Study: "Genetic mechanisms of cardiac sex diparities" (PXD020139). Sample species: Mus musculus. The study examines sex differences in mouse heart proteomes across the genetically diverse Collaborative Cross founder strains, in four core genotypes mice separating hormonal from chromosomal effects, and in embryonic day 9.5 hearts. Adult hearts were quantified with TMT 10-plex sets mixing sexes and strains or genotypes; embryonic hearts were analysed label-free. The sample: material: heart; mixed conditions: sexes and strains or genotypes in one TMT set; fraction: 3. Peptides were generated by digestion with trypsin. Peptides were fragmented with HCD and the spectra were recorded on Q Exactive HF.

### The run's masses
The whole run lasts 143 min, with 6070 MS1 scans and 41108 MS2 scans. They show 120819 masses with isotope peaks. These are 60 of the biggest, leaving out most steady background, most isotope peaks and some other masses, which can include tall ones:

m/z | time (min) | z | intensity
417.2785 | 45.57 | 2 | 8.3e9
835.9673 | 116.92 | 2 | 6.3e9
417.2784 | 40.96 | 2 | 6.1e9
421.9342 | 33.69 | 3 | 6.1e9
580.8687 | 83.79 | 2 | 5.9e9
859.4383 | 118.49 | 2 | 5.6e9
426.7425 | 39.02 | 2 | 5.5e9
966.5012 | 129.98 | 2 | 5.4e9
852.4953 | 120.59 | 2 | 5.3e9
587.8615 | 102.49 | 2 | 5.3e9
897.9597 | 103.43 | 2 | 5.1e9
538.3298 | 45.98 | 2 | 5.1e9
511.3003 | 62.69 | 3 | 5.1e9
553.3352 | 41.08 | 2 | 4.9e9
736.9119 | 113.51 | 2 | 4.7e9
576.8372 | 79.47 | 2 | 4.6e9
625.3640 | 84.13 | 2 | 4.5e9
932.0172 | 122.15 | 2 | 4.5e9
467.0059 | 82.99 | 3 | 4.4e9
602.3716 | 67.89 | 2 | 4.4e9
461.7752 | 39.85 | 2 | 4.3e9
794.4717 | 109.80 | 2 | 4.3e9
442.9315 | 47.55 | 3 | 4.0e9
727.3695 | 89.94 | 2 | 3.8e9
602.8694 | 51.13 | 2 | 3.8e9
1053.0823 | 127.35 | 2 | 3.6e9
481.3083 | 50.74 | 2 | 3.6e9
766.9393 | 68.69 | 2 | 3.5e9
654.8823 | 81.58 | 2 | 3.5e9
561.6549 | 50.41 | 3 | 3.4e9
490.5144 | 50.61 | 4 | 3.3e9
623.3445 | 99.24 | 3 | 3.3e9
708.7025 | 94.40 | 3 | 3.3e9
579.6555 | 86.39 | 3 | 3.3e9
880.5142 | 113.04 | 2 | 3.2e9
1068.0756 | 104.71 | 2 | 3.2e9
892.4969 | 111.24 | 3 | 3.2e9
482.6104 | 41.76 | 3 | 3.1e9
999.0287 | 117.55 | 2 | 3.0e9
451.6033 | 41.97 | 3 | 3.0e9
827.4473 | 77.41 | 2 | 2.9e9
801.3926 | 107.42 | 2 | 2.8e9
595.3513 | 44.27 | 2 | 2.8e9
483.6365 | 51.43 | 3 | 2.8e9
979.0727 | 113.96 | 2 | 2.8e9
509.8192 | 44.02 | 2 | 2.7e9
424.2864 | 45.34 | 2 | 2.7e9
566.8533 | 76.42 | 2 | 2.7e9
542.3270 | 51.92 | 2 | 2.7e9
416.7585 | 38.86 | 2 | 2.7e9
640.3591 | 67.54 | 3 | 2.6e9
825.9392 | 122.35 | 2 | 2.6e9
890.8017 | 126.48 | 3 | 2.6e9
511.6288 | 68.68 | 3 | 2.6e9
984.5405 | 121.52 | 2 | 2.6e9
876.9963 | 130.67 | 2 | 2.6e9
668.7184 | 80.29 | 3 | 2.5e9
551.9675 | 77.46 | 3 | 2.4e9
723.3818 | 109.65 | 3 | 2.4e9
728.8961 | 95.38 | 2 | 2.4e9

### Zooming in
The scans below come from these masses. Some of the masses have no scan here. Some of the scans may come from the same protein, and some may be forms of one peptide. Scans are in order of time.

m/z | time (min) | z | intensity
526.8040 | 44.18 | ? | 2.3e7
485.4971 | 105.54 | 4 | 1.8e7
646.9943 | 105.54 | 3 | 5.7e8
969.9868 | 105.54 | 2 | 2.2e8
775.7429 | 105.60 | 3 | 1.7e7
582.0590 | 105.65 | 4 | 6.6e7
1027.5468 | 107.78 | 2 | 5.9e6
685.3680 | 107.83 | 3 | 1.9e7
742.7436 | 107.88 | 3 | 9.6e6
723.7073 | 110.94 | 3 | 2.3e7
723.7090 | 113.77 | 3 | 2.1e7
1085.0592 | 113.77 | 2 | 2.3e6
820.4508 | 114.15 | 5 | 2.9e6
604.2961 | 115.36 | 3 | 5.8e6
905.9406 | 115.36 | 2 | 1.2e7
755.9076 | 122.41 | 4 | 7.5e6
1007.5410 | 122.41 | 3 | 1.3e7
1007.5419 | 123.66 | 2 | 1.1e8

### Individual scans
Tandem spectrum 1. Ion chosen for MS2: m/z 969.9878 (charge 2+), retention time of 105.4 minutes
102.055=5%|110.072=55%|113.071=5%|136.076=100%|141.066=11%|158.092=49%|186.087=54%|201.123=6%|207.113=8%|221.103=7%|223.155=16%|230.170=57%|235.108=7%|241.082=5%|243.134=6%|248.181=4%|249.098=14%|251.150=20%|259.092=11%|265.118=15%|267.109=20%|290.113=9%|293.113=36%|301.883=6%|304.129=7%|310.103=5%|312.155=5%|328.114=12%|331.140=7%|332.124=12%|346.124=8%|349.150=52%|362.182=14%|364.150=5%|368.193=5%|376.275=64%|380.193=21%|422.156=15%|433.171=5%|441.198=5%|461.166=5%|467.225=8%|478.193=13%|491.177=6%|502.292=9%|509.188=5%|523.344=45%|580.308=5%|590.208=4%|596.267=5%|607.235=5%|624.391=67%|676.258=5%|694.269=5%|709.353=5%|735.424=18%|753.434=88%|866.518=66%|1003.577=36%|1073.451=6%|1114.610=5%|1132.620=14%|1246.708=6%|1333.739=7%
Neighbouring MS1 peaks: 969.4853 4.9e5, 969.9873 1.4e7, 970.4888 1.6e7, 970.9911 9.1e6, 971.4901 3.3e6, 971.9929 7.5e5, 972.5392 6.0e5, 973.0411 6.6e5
Peptide candidates:
#1 NAYEESLEHLETFK[TMT6plex]: near certain
Protein: Myosin-6 (Myh6, Q02566) (or a close relative)
Marked peaks: Imm-E (102.055); Imm-H (110.072); Imm-Y (136.076); a2 (158.092); b2 (186.087); internal-SL (201.123); internal-AY-CO (207.113); internal-HL-CO (223.155); whole tag (230.170); internal-AY (235.108); internal-EE-H2O (241.082); internal-LE (243.134); internal-EH-H2O (249.098); internal-HL (251.150); internal-EE (259.092); internal-YE-CO (265.118); internal-EH (267.109); internal-YE (293.113); internal-EES-H2O (328.114); b3-H2O (331.140); b3-NH3 (332.124); internal-EES (346.124); b3 (349.150); internal-LEH-H2O (362.182); internal-AYE (364.150); y1 (376.275); internal-LEH (380.193); internal-YEE (422.156); b4-NH3 (461.166); internal-SLEH (467.225); b4 (478.193); internal-YEES (509.188); y2 (523.344); b5-NH3 (590.208); b5 (607.235); y3 (624.391); b6-H2O (676.258); b6 (694.269); y4-H2O (735.424); y4 (753.434); y5 (866.518); y6 (1003.577); b9 (1073.451); y7-H2O (1114.610); y7 (1132.620)

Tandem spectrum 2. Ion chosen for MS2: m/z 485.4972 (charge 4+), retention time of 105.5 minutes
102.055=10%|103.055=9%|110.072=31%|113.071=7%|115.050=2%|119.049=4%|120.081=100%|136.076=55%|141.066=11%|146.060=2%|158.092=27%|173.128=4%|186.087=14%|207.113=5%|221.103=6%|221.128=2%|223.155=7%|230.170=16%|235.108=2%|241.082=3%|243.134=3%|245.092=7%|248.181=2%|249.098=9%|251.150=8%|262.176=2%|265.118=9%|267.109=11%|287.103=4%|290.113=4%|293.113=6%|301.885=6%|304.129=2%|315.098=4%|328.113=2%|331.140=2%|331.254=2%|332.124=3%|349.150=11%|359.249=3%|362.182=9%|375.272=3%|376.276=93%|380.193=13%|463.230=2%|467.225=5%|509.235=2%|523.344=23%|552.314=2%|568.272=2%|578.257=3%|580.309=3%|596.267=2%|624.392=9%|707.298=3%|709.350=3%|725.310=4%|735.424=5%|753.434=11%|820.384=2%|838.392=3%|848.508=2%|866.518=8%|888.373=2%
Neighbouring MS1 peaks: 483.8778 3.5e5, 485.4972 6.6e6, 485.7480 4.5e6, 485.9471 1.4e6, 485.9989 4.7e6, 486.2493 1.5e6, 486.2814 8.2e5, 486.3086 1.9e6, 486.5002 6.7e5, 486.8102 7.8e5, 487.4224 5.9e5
Same neutral mass as scan 1, in a different charge state and at about the same time. The peaks in common include scan 1's b2, b3, y1, y2, y3, y4 and y5.
Peptide candidates:
#1 NAYEESLEHLETFK[TMT6plex]: near certain
Protein: Myosin-6 (Myh6, Q02566) (or a close relative)
Marked peaks: Imm-E (102.055); Imm-H (110.072); Imm-F (120.081); Imm-Y (136.076); a2 (158.092); b2 (186.087); internal-AY-CO (207.113); internal-HL-CO (223.155); whole tag (230.170); internal-AY (235.108); internal-LE (243.134); internal-EH-H2O (249.098); internal-HL (251.150); y2++ (262.176); internal-YE-CO (265.118); internal-EH (267.109); internal-YE (293.113); b3-H2O (331.140); b3-NH3 (332.124); b3 (349.150); y1-NH3 (359.249); internal-LEH-H2O (362.182); y1 (376.276); internal-LEH (380.193); internal-SLEH (467.225); internal-EHLE (509.235); y2 (523.344); y3 (624.392); y4-H2O (735.424); y4 (753.434); y5-H2O (848.508); y5 (866.518)

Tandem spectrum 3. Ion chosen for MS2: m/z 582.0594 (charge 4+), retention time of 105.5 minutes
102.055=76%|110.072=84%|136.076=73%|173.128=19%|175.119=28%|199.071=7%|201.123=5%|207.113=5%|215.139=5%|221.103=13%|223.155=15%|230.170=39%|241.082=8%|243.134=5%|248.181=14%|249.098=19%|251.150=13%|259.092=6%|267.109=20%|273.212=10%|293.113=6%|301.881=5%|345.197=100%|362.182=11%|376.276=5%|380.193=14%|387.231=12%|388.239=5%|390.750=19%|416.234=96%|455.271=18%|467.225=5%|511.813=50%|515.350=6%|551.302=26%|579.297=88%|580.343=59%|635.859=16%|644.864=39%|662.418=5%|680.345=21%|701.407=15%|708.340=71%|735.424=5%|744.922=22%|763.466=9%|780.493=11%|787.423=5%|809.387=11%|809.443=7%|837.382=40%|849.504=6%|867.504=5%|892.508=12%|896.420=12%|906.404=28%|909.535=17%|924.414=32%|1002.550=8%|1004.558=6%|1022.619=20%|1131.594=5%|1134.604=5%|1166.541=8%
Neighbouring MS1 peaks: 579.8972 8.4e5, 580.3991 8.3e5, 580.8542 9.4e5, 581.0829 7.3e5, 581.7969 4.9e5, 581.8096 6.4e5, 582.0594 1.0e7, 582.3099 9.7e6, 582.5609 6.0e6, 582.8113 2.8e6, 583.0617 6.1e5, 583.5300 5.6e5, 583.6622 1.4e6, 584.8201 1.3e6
Peptide candidates:
#1 [TMT6plex]-N[Deamidated]AYEESLEHLETFK[TMT6plex]R: near certain
Protein: Myosin-6 (Myh6, Q02566) (or a close relative)
Marked peaks: Imm-E (102.055); Imm-H (110.072); Imm-Y (136.076); internal-SL-CO (173.128); y1 (175.119); internal-SL (201.123); internal-LE-CO (215.139); internal-HL-CO (223.155); whole tag (230.170); internal-EE-H2O (241.082); internal-LE (243.134); internal-EH-H2O (249.098); internal-HL (251.150); internal-EE (259.092); internal-EH (267.109); internal-YE (293.113); b1 (345.197); internal-LEH-H2O (362.182); internal-LEH (380.193); y7+++ (387.231); a2 (388.239); y4++ (390.750); b2 (416.234); y5++ (455.271); internal-SLEH (467.225); y6++ (511.813); y2-NH3 (515.350); a3 (551.302); b3 (579.297); y7++ (580.343); y8-H2O++ (635.859); y8++ (644.864); y3-NH3 (662.418); a4 (680.345); y9++ (701.407); b4 (708.340); internal-ETFK[TMT6plex] (735.424); y10++ (744.922); y4-NH3 (763.466); y4 (780.493); a5 (809.387); y11++ (809.443); b5 (837.382); y5-NH3 (892.508); a6 (896.420); b6-H2O (906.404); y5 (909.535); b6 (924.414); y6 (1022.619); b8 (1166.541)

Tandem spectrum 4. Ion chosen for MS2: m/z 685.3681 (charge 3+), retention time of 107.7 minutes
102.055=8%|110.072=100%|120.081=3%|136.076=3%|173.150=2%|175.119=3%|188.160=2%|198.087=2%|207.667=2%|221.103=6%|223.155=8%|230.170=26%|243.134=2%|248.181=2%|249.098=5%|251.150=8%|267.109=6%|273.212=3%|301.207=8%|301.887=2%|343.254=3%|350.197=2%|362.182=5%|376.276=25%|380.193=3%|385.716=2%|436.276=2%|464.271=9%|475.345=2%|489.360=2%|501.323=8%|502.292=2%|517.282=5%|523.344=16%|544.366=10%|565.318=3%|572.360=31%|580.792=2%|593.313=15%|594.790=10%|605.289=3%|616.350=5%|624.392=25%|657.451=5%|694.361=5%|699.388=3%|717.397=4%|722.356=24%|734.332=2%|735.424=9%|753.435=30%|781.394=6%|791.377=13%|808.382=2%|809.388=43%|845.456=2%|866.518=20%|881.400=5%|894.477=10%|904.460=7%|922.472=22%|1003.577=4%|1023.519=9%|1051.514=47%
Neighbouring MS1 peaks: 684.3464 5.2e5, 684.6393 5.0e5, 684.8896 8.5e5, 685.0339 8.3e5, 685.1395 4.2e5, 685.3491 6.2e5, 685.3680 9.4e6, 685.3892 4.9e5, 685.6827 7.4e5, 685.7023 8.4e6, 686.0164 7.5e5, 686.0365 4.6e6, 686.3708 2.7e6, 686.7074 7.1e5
Compared with scan 1, the neutral mass is about 115.12 Da heavier. The peaks in common include that scan's y1, y2, y3, y4, y5 and y6. Shifted by that mass: scan 1's b2 to 301.207 (b1 here), b3 to 464.271 (b2 here), b4 to 593.313 (b3 here), b5 to 722.356 (b4 here), b6 to 809.388 (b5 here).
Peptide candidates:
#1 [TMT6plex]-AYEESLEHLETFK[TMT6plex]: near certain
Protein: Myosin-6 (Myh6, Q02566) (or a close relative)
Marked peaks: Imm-E (102.055); Imm-H (110.072); Imm-F (120.081); Imm-Y (136.076); internal-HL-CO (223.155); whole tag (230.170); internal-LE (243.134); internal-EH-H2O (249.098); internal-HL (251.150); internal-EH (267.109); a1 (273.212); b1 (301.207); internal-LEH-H2O (362.182); y1 (376.276); internal-LEH (380.193); a2 (436.276); b2 (464.271); y6++ (502.292); y2 (523.344); a3 (565.318); b3 (593.313); b8++ (594.790); y3 (624.392); a4 (694.361); b4 (722.356); y4-H2O (735.424); y4 (753.435); a5 (781.394); b5-H2O (791.377); b5 (809.388); y5 (866.518); a6 (894.477); b6-H2O (904.460); b6 (922.472); y6 (1003.577); a7 (1023.519); b7 (1051.514)

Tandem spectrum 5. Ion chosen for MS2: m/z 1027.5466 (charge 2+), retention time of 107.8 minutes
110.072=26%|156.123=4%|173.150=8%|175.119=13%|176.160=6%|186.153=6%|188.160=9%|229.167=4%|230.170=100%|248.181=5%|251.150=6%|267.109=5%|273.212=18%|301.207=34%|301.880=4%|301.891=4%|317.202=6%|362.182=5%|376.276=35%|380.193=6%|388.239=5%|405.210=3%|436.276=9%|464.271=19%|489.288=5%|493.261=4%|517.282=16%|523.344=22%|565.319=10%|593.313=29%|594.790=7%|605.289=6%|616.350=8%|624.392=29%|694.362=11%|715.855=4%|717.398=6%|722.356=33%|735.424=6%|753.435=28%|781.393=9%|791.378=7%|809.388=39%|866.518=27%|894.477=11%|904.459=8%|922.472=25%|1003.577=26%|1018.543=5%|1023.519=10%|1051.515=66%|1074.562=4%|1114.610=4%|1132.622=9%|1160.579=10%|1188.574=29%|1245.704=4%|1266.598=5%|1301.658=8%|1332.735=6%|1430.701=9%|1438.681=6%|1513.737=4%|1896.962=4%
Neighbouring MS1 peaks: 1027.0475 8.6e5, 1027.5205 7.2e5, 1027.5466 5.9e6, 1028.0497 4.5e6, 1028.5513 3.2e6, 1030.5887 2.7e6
Same neutral mass as scan 4, at another charge and at about the same time. Recurring here: scan 4's b7, b8++, y1, y2, y3, y4, y5 and y6.
Peptide candidates:
#1 [TMT6plex]-AYEESLEHLETFK[TMT6plex]: near certain
Protein: Myosin-6 (Myh6, Q02566) (or a close relative)
Marked peaks: Imm-H (110.072); whole tag (230.170); internal-HL (251.150); internal-EH (267.109); a1 (273.212); b1 (301.207); internal-LEH-H2O (362.182); y1 (376.276); internal-LEH (380.193); a2 (436.276); b2 (464.271); y2 (523.344); a3 (565.319); b3 (593.313); b8++ (594.790); y3 (624.392); a4 (694.362); b10++ (715.855); b4 (722.356); y4-H2O (735.424); y4 (753.435); a5 (781.393); b5-H2O (791.378); b5 (809.388); y5 (866.518); a6 (894.477); b6-H2O (904.459); b6 (922.472); y6 (1003.577); prec-H2O++ (1018.543); a7 (1023.519); b7 (1051.515); y7-H2O (1114.610); y7 (1132.622); a8 (1160.579); b8 (1188.574); y8 (1245.704); b9 (1301.658); y9 (1332.735); b10 (1430.701); b11-H2O (1513.737)

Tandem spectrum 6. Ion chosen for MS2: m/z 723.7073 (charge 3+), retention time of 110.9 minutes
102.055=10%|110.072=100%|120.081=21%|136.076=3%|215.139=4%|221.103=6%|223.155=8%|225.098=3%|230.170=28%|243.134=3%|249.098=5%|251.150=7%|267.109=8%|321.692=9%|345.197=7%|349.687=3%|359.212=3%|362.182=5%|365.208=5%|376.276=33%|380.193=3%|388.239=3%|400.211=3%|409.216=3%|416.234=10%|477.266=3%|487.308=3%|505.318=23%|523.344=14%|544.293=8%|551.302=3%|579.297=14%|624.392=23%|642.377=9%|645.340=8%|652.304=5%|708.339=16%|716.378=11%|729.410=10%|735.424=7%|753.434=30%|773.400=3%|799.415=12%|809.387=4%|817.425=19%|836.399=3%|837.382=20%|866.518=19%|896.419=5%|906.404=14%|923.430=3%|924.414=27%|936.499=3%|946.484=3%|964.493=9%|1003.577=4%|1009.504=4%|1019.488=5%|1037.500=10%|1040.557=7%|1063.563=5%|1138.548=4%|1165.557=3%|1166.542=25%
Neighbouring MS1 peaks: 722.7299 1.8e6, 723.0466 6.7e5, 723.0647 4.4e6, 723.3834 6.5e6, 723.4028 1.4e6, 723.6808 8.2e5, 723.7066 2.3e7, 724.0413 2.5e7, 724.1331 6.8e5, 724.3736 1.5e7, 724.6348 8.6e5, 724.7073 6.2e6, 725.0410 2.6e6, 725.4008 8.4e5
Against scan 3, the neutral mass is about 156.11 Da lighter. The peaks in common include scan 3's b1, b2, b3, b4, b5, b6 and b8. Shifted by that mass: scan 3's y4 to 624.392 (y3 here), y5 to 753.434 (y4 here), y6 to 866.518 (y5 here).
Peptide candidates:
#1 [TMT6plex]-N[Deamidated]AYEESLEHLETFK[TMT6plex]: near certain
Protein: Myosin-6 (Myh6, Q02566) (or a close relative)
Marked peaks: Imm-E (102.055); Imm-H (110.072); Imm-F (120.081); Imm-Y (136.076); internal-LE-CO (215.139); internal-HL-CO (223.155); whole tag (230.170); internal-LE (243.134); internal-EH-H2O (249.098); internal-HL (251.150); internal-EH (267.109); b1 (345.197); internal-LEH-H2O (362.182); y1 (376.276); internal-LEH (380.193); a2 (388.239); b2 (416.234); y2 (523.344); a3 (551.302); b3 (579.297); y3 (624.392); b9++ (652.304); b4 (708.339); y4-H2O (735.424); y4 (753.434); a5 (809.387); b5 (837.382); y5 (866.518); a6 (896.419); b6-H2O (906.404); b6 (924.414); y6 (1003.577); a7 (1009.504); b7-H2O (1019.488); b7 (1037.500); a8 (1138.548); b8 (1166.542)

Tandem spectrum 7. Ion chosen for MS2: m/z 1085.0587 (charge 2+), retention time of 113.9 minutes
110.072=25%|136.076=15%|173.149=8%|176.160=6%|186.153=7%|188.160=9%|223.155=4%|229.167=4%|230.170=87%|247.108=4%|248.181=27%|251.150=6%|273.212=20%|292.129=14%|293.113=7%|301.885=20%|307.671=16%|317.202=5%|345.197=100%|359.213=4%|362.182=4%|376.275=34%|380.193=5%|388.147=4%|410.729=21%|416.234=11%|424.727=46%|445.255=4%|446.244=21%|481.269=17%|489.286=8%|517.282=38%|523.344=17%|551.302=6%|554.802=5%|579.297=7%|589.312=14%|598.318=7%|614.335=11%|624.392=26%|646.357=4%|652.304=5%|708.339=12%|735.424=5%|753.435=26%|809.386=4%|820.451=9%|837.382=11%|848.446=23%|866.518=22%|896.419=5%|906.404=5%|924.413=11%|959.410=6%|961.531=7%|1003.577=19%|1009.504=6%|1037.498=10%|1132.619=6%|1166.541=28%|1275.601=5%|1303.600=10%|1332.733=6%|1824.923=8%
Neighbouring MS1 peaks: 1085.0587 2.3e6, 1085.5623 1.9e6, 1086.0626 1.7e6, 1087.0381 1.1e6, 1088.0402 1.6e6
Same neutral mass as scan 6, in a different charge state, but 3 min later. Recurring here: scan 6's b8, b9++, y1, y2, y3, y4, y5 and y6.
Peptide candidates:
#1 [TMT6plex]-N[Deamidated]AYEESLEHLETFK[TMT6plex]: near certain
Protein: Myosin-6 (Myh6, Q02566) (or a close relative)
Marked peaks: Imm-H (110.072); Imm-Y (136.076); internal-HL-CO (223.155); whole tag (230.170); internal-HL (251.150); internal-YE (293.113); a1 (317.202); b1 (345.197); internal-LEH-H2O (362.182); y1 (376.275); internal-LEH (380.193); b2 (416.234); y2 (523.344); a3 (551.302); b3 (579.297); y3 (624.392); b9++ (652.304); b4 (708.339); y4-H2O (735.424); y4 (753.435); a5 (809.386); b5 (837.382); y5 (866.518); a6 (896.419); b6-H2O (906.404); b6 (924.413); y6 (1003.577); a7 (1009.504); b7 (1037.498); y7 (1132.619); b8 (1166.541); a9 (1275.601); b9 (1303.600); y9 (1332.733); y13 (1824.923)

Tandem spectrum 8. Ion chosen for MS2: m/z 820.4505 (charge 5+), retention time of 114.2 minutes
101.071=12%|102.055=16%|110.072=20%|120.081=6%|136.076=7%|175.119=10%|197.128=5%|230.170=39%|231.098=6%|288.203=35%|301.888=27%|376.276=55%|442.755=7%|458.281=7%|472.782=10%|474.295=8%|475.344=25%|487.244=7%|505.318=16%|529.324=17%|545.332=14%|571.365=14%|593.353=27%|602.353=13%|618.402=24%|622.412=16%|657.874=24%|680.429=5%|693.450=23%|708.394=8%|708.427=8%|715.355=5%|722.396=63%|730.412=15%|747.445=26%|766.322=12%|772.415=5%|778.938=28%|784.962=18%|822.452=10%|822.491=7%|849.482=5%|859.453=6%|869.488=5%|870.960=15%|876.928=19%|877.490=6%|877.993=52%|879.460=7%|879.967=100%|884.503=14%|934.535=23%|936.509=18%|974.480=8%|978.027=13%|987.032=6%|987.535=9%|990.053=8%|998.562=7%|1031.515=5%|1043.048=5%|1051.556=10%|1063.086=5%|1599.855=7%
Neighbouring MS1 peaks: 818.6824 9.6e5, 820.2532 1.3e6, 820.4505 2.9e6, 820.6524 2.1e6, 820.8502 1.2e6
Peptide candidates:
#1 [TMT6plex]-ENK[TMT6plex]NLQEEISDLTEQLGEGGK[TMT6plex]NVHELEK[TMT6plex] picked at isotope +1: near certain
Protein: Myosin-6 (Myh6, Q02566)
Marked peaks: Imm-Q (101.071); Imm-E (102.055); Imm-H (110.072); whole tag (230.170); internal-TE (231.098); y1 (376.276); y5++ (442.755); b4++ (472.782); y2 (505.318); b5++ (529.324); b6++ (593.353); y3 (618.402); b7++ (657.874); b8++ (722.396); y4-NH3 (730.412); y4 (747.445); b9++ (778.938); y10++ (784.962); b10++ (822.452); y11++ (849.482); y12-NH3++ (869.488); b11-H2O++ (870.960); y12++ (877.993); b11++ (879.967); y5 (884.503); y13++ (934.535); b12++ (936.509); b13-H2O++ (978.027); b13++ (987.032); b13++ isotope (987.535); y14-NH3++ (990.053); y14++ (998.562); b14-NH3++ (1043.048); b14++ (1051.556); y15++ (1063.086)

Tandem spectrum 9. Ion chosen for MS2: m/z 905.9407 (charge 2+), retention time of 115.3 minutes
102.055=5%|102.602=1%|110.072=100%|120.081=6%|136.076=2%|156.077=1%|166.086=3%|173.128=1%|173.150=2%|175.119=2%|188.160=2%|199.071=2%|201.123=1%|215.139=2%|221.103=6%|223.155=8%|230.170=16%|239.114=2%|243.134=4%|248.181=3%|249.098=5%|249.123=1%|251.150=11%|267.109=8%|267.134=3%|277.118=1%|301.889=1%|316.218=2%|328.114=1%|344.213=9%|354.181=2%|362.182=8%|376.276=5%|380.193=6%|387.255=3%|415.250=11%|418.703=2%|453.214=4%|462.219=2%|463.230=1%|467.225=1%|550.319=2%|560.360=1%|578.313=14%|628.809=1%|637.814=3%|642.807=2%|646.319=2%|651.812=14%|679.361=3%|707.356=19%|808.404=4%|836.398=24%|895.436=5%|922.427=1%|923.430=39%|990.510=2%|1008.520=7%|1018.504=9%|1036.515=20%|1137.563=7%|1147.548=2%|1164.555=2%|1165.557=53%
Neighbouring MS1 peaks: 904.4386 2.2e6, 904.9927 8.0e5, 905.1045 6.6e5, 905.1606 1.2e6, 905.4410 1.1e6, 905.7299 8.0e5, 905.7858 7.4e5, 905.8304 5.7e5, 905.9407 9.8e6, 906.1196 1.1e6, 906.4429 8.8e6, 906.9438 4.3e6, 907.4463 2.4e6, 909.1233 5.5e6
Peptide candidates:
#1 [TMT6plex]-NAYEESLEHLETF: near certain
Protein: Myosin-6 (Myh6, Q02566) (or a close relative)
Marked peaks: Imm-E (102.055); Imm-H (110.072); Imm-F (120.081); Imm-Y (136.076); y1 (166.086); internal-SL-CO (173.128); internal-SL (201.123); internal-LE-CO (215.139); internal-HL-CO (223.155); whole tag (230.170); internal-EH-CO (239.114); internal-LE (243.134); internal-EH-H2O (249.098); y2-H2O (249.123); internal-HL (251.150); internal-EH (267.109); y2 (267.134); a1 (316.218); b1 (344.213); internal-LEH-H2O (362.182); internal-LEH (380.193); a2 (387.255); b2 (415.250); internal-SLEH (467.225); a3 (550.319); b3 (578.313); b9-H2O++ (642.807); y5 (646.319); b9++ (651.812); a4 (679.361); b4 (707.356); a5 (808.404); b5 (836.398); a6 (895.436); b6 (923.430); a7 (1008.520); b7-H2O (1018.504); b7 (1036.515); a8 (1137.563); b8-H2O (1147.548); b8 (1165.557)

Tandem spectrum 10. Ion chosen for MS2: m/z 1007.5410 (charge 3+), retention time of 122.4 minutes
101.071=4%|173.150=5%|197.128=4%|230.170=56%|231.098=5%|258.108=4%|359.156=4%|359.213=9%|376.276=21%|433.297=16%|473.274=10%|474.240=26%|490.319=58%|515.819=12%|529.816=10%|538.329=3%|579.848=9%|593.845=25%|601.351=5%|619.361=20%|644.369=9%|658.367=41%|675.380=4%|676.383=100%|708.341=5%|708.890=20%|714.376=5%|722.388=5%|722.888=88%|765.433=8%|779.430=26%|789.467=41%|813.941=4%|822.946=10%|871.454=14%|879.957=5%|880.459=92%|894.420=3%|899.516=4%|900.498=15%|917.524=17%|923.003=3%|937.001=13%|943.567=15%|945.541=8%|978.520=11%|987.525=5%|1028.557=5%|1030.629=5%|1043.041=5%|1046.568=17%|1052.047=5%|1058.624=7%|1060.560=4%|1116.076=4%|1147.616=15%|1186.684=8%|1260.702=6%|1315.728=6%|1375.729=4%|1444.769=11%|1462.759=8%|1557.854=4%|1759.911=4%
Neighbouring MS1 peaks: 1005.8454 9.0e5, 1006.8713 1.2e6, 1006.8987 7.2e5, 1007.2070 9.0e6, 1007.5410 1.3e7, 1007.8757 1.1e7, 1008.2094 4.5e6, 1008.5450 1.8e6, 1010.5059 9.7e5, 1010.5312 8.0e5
Peptide candidates:
#1 [TMT6plex]-EN[Deamidated]K[TMT6plex]NLQEEISDLTEQLGEGGK[TMT6plex] picked at isotope +1: very likely
Protein: Myosin-6 (Myh6, Q02566)
Marked peaks: Imm-Q (101.071); whole tag (230.170); internal-TE (231.098); internal-QE (258.108); internal-TEQ (359.156); b1 (359.213); y1 (376.276); y2 (433.297); b4++ (473.274); b2 (474.240); y3 (490.319); b5++ (529.816); b6++ (593.845); y4-H2O (601.351); y4 (619.361); b7++ (658.367); y5 (676.383); b8-NH3++ (714.376); b8++ (722.888); b9++ (779.430); y6 (789.467); b10-H2O++ (813.941); b10++ (822.946); b11-H2O++ (871.454); b11++ (880.459); y7-H2O (899.516); y7-NH3 (900.498); y7 (917.524); b12++ (937.001); b4 (945.541); b13-H2O++ (978.520); b13++ (987.525); y8-H2O (1028.557); a5 (1030.629); b14-H2O++ (1043.041); y8 (1046.568); b14++ (1052.047); b5 (1058.624); b15++ (1116.076); y9 (1147.616); b6 (1186.684); y10 (1260.702); b7 (1315.728); y11 (1375.729); b8 (1444.769); y12 (1462.759); b9 (1557.854); b11 (1759.911)

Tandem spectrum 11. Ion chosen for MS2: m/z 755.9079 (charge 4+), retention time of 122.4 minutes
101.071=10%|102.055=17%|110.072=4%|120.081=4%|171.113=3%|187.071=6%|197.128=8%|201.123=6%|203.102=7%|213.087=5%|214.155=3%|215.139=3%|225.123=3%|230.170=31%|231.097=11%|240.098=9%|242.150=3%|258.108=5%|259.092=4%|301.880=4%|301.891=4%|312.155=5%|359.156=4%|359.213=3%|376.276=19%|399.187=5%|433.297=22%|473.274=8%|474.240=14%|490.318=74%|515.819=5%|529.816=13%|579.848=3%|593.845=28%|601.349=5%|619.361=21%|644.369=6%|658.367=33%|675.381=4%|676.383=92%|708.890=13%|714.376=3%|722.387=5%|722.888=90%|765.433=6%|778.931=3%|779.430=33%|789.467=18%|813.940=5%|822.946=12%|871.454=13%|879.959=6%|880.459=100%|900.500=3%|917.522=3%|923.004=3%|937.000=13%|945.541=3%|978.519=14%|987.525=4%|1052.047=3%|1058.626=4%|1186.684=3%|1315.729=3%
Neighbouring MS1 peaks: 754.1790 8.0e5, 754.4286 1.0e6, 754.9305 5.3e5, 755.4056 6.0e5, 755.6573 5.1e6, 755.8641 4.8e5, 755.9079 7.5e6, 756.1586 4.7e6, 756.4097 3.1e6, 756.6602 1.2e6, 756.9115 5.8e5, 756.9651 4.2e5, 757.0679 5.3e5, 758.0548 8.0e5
Peptide candidates:
#1 [TMT6plex]-EN[Deamidated]K[TMT6plex]NLQEEISDLTEQLGEGGK[TMT6plex] picked at isotope +1: very likely
Protein: Myosin-6 (Myh6, Q02566)
Marked peaks: Imm-Q (101.071); Imm-E (102.055); internal-LG (171.113); internal-GE (187.071); internal-LT-H2O (197.128); internal-IS (201.123); internal-TE-CO (203.102); internal-TE-H2O (213.087); internal-LQ-CO (214.155); internal-LT (215.139); whole tag (230.170); internal-TE (231.097); internal-QE-H2O (240.098); internal-LQ (242.150); internal-QE (258.108); internal-EE (259.092); internal-TEQ (359.156); b1 (359.213); y1 (376.276); y2 (433.297); b4++ (473.274); b2 (474.240); y3 (490.318); b5++ (529.816); b6++ (593.845); y4-H2O (601.349); y4 (619.361); b7++ (658.367); y5 (676.383); b8-NH3++ (714.376); b8++ (722.888); b9++ (779.430); y6 (789.467); b10-H2O++ (813.940); b10++ (822.946); b11-H2O++ (871.454); b11++ (880.459); y7-NH3 (900.500); y7 (917.522); b12++ (937.000); b4 (945.541); b13-H2O++ (978.519); b13++ (987.525); b14++ (1052.047); b5 (1058.626); b6 (1186.684); b7 (1315.729)

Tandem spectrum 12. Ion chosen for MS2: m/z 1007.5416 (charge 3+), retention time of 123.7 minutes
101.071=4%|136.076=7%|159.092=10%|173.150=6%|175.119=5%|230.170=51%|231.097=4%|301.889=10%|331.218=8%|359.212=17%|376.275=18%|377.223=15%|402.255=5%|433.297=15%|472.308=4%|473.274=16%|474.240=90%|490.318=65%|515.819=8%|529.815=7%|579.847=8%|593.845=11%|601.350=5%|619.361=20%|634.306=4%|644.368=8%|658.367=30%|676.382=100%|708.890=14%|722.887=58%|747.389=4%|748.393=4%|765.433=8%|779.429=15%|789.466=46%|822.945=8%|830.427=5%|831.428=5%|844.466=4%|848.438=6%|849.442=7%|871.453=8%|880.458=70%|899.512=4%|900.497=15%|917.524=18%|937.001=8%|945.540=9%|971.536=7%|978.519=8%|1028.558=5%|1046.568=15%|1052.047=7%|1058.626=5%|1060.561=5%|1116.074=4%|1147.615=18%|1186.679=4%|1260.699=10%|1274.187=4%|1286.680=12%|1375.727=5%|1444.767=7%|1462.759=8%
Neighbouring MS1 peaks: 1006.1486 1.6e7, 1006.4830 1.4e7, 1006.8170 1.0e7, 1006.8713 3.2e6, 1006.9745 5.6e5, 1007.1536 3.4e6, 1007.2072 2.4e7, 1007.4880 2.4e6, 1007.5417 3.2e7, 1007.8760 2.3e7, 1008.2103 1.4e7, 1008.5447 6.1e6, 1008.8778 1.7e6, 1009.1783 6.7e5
Peptide candidates:
#1 [TMT6plex]-EN[Deamidated]K[TMT6plex]NLQEEISDLTEQLGEGGK[TMT6plex] picked at isotope +1: very likely
Protein: Myosin-6 (Myh6, Q02566)
Marked peaks: Imm-Q (101.071); whole tag (230.170); internal-TE (231.097); a1 (331.218); b1 (359.212); y1 (376.275); y2 (433.297); y3-H2O (472.308); b4++ (473.274); b2 (474.240); y3 (490.318); b5++ (529.815); b6++ (593.845); y4-H2O (601.350); y4 (619.361); b7++ (658.367); y5 (676.382); b8++ (722.887); b9++ (779.429); y6 (789.466); b10++ (822.945); b11-H2O++ (871.453); b11++ (880.458); y7-H2O (899.512); y7-NH3 (900.497); y7 (917.524); b12++ (937.001); b4 (945.540); b13-H2O++ (978.519); y8-H2O (1028.558); y8 (1046.568); b14++ (1052.047); b5 (1058.626); b15++ (1116.074); y9 (1147.615); b6 (1186.679); y10 (1260.699); y11 (1375.727); b8 (1444.767); y12 (1462.759)

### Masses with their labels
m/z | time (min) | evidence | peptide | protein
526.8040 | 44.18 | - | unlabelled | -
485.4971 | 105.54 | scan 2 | NAYEESLEHLETFK[TMT6plex] | Myh6 (or a close relative)
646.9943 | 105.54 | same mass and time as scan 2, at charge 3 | NAYEESLEHLETFK[TMT6plex] | Myh6 (or a close relative)
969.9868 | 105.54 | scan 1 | NAYEESLEHLETFK[TMT6plex] | Myh6 (or a close relative)
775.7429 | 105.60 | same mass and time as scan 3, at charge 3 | [TMT6plex]-N[Deamidated]AYEESLEHLETFK[TMT6plex]R | Myh6 (or a close relative)
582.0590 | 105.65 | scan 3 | [TMT6plex]-N[Deamidated]AYEESLEHLETFK[TMT6plex]R | Myh6 (or a close relative)
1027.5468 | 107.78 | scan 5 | [TMT6plex]-AYEESLEHLETFK[TMT6plex] | Myh6 (or a close relative)
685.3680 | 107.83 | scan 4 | [TMT6plex]-AYEESLEHLETFK[TMT6plex] | Myh6 (or a close relative)
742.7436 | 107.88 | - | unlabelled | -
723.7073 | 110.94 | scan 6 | [TMT6plex]-N[Deamidated]AYEESLEHLETFK[TMT6plex] | Myh6 (or a close relative)
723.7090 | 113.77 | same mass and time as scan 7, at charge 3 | [TMT6plex]-N[Deamidated]AYEESLEHLETFK[TMT6plex] | Myh6 (or a close relative)
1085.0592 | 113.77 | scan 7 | [TMT6plex]-N[Deamidated]AYEESLEHLETFK[TMT6plex] | Myh6 (or a close relative)
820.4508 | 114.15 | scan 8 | [TMT6plex]-ENK[TMT6plex]NLQEEISDLTEQLGEGGK[TMT6plex]NVHELEK[TMT6plex] picked at isotope +1 | Myh6
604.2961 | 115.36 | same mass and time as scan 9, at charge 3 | [TMT6plex]-NAYEESLEHLETF | Myh6 (or a close relative)
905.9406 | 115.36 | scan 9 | [TMT6plex]-NAYEESLEHLETF | Myh6 (or a close relative)
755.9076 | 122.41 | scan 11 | [TMT6plex]-EN[Deamidated]K[TMT6plex]NLQEEISDLTEQLGEGGK[TMT6plex] picked at isotope +1 | Myh6
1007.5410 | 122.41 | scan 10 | [TMT6plex]-EN[Deamidated]K[TMT6plex]NLQEEISDLTEQLGEGGK[TMT6plex] picked at isotope +1 | Myh6
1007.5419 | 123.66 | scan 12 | [TMT6plex]-EN[Deamidated]K[TMT6plex]NLQEEISDLTEQLGEGGK[TMT6plex] picked at isotope +1 | Myh6

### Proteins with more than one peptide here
- Scans 1, 2, 3, 4, 5, 6, 7, 8, 9, 10, 11 and 12: 6 peptides of Myosin-6 (Myh6, Q02566). These scans cover residues 1488-1530 of its 1938 residues. 4 of the peptides could also come from a close relative.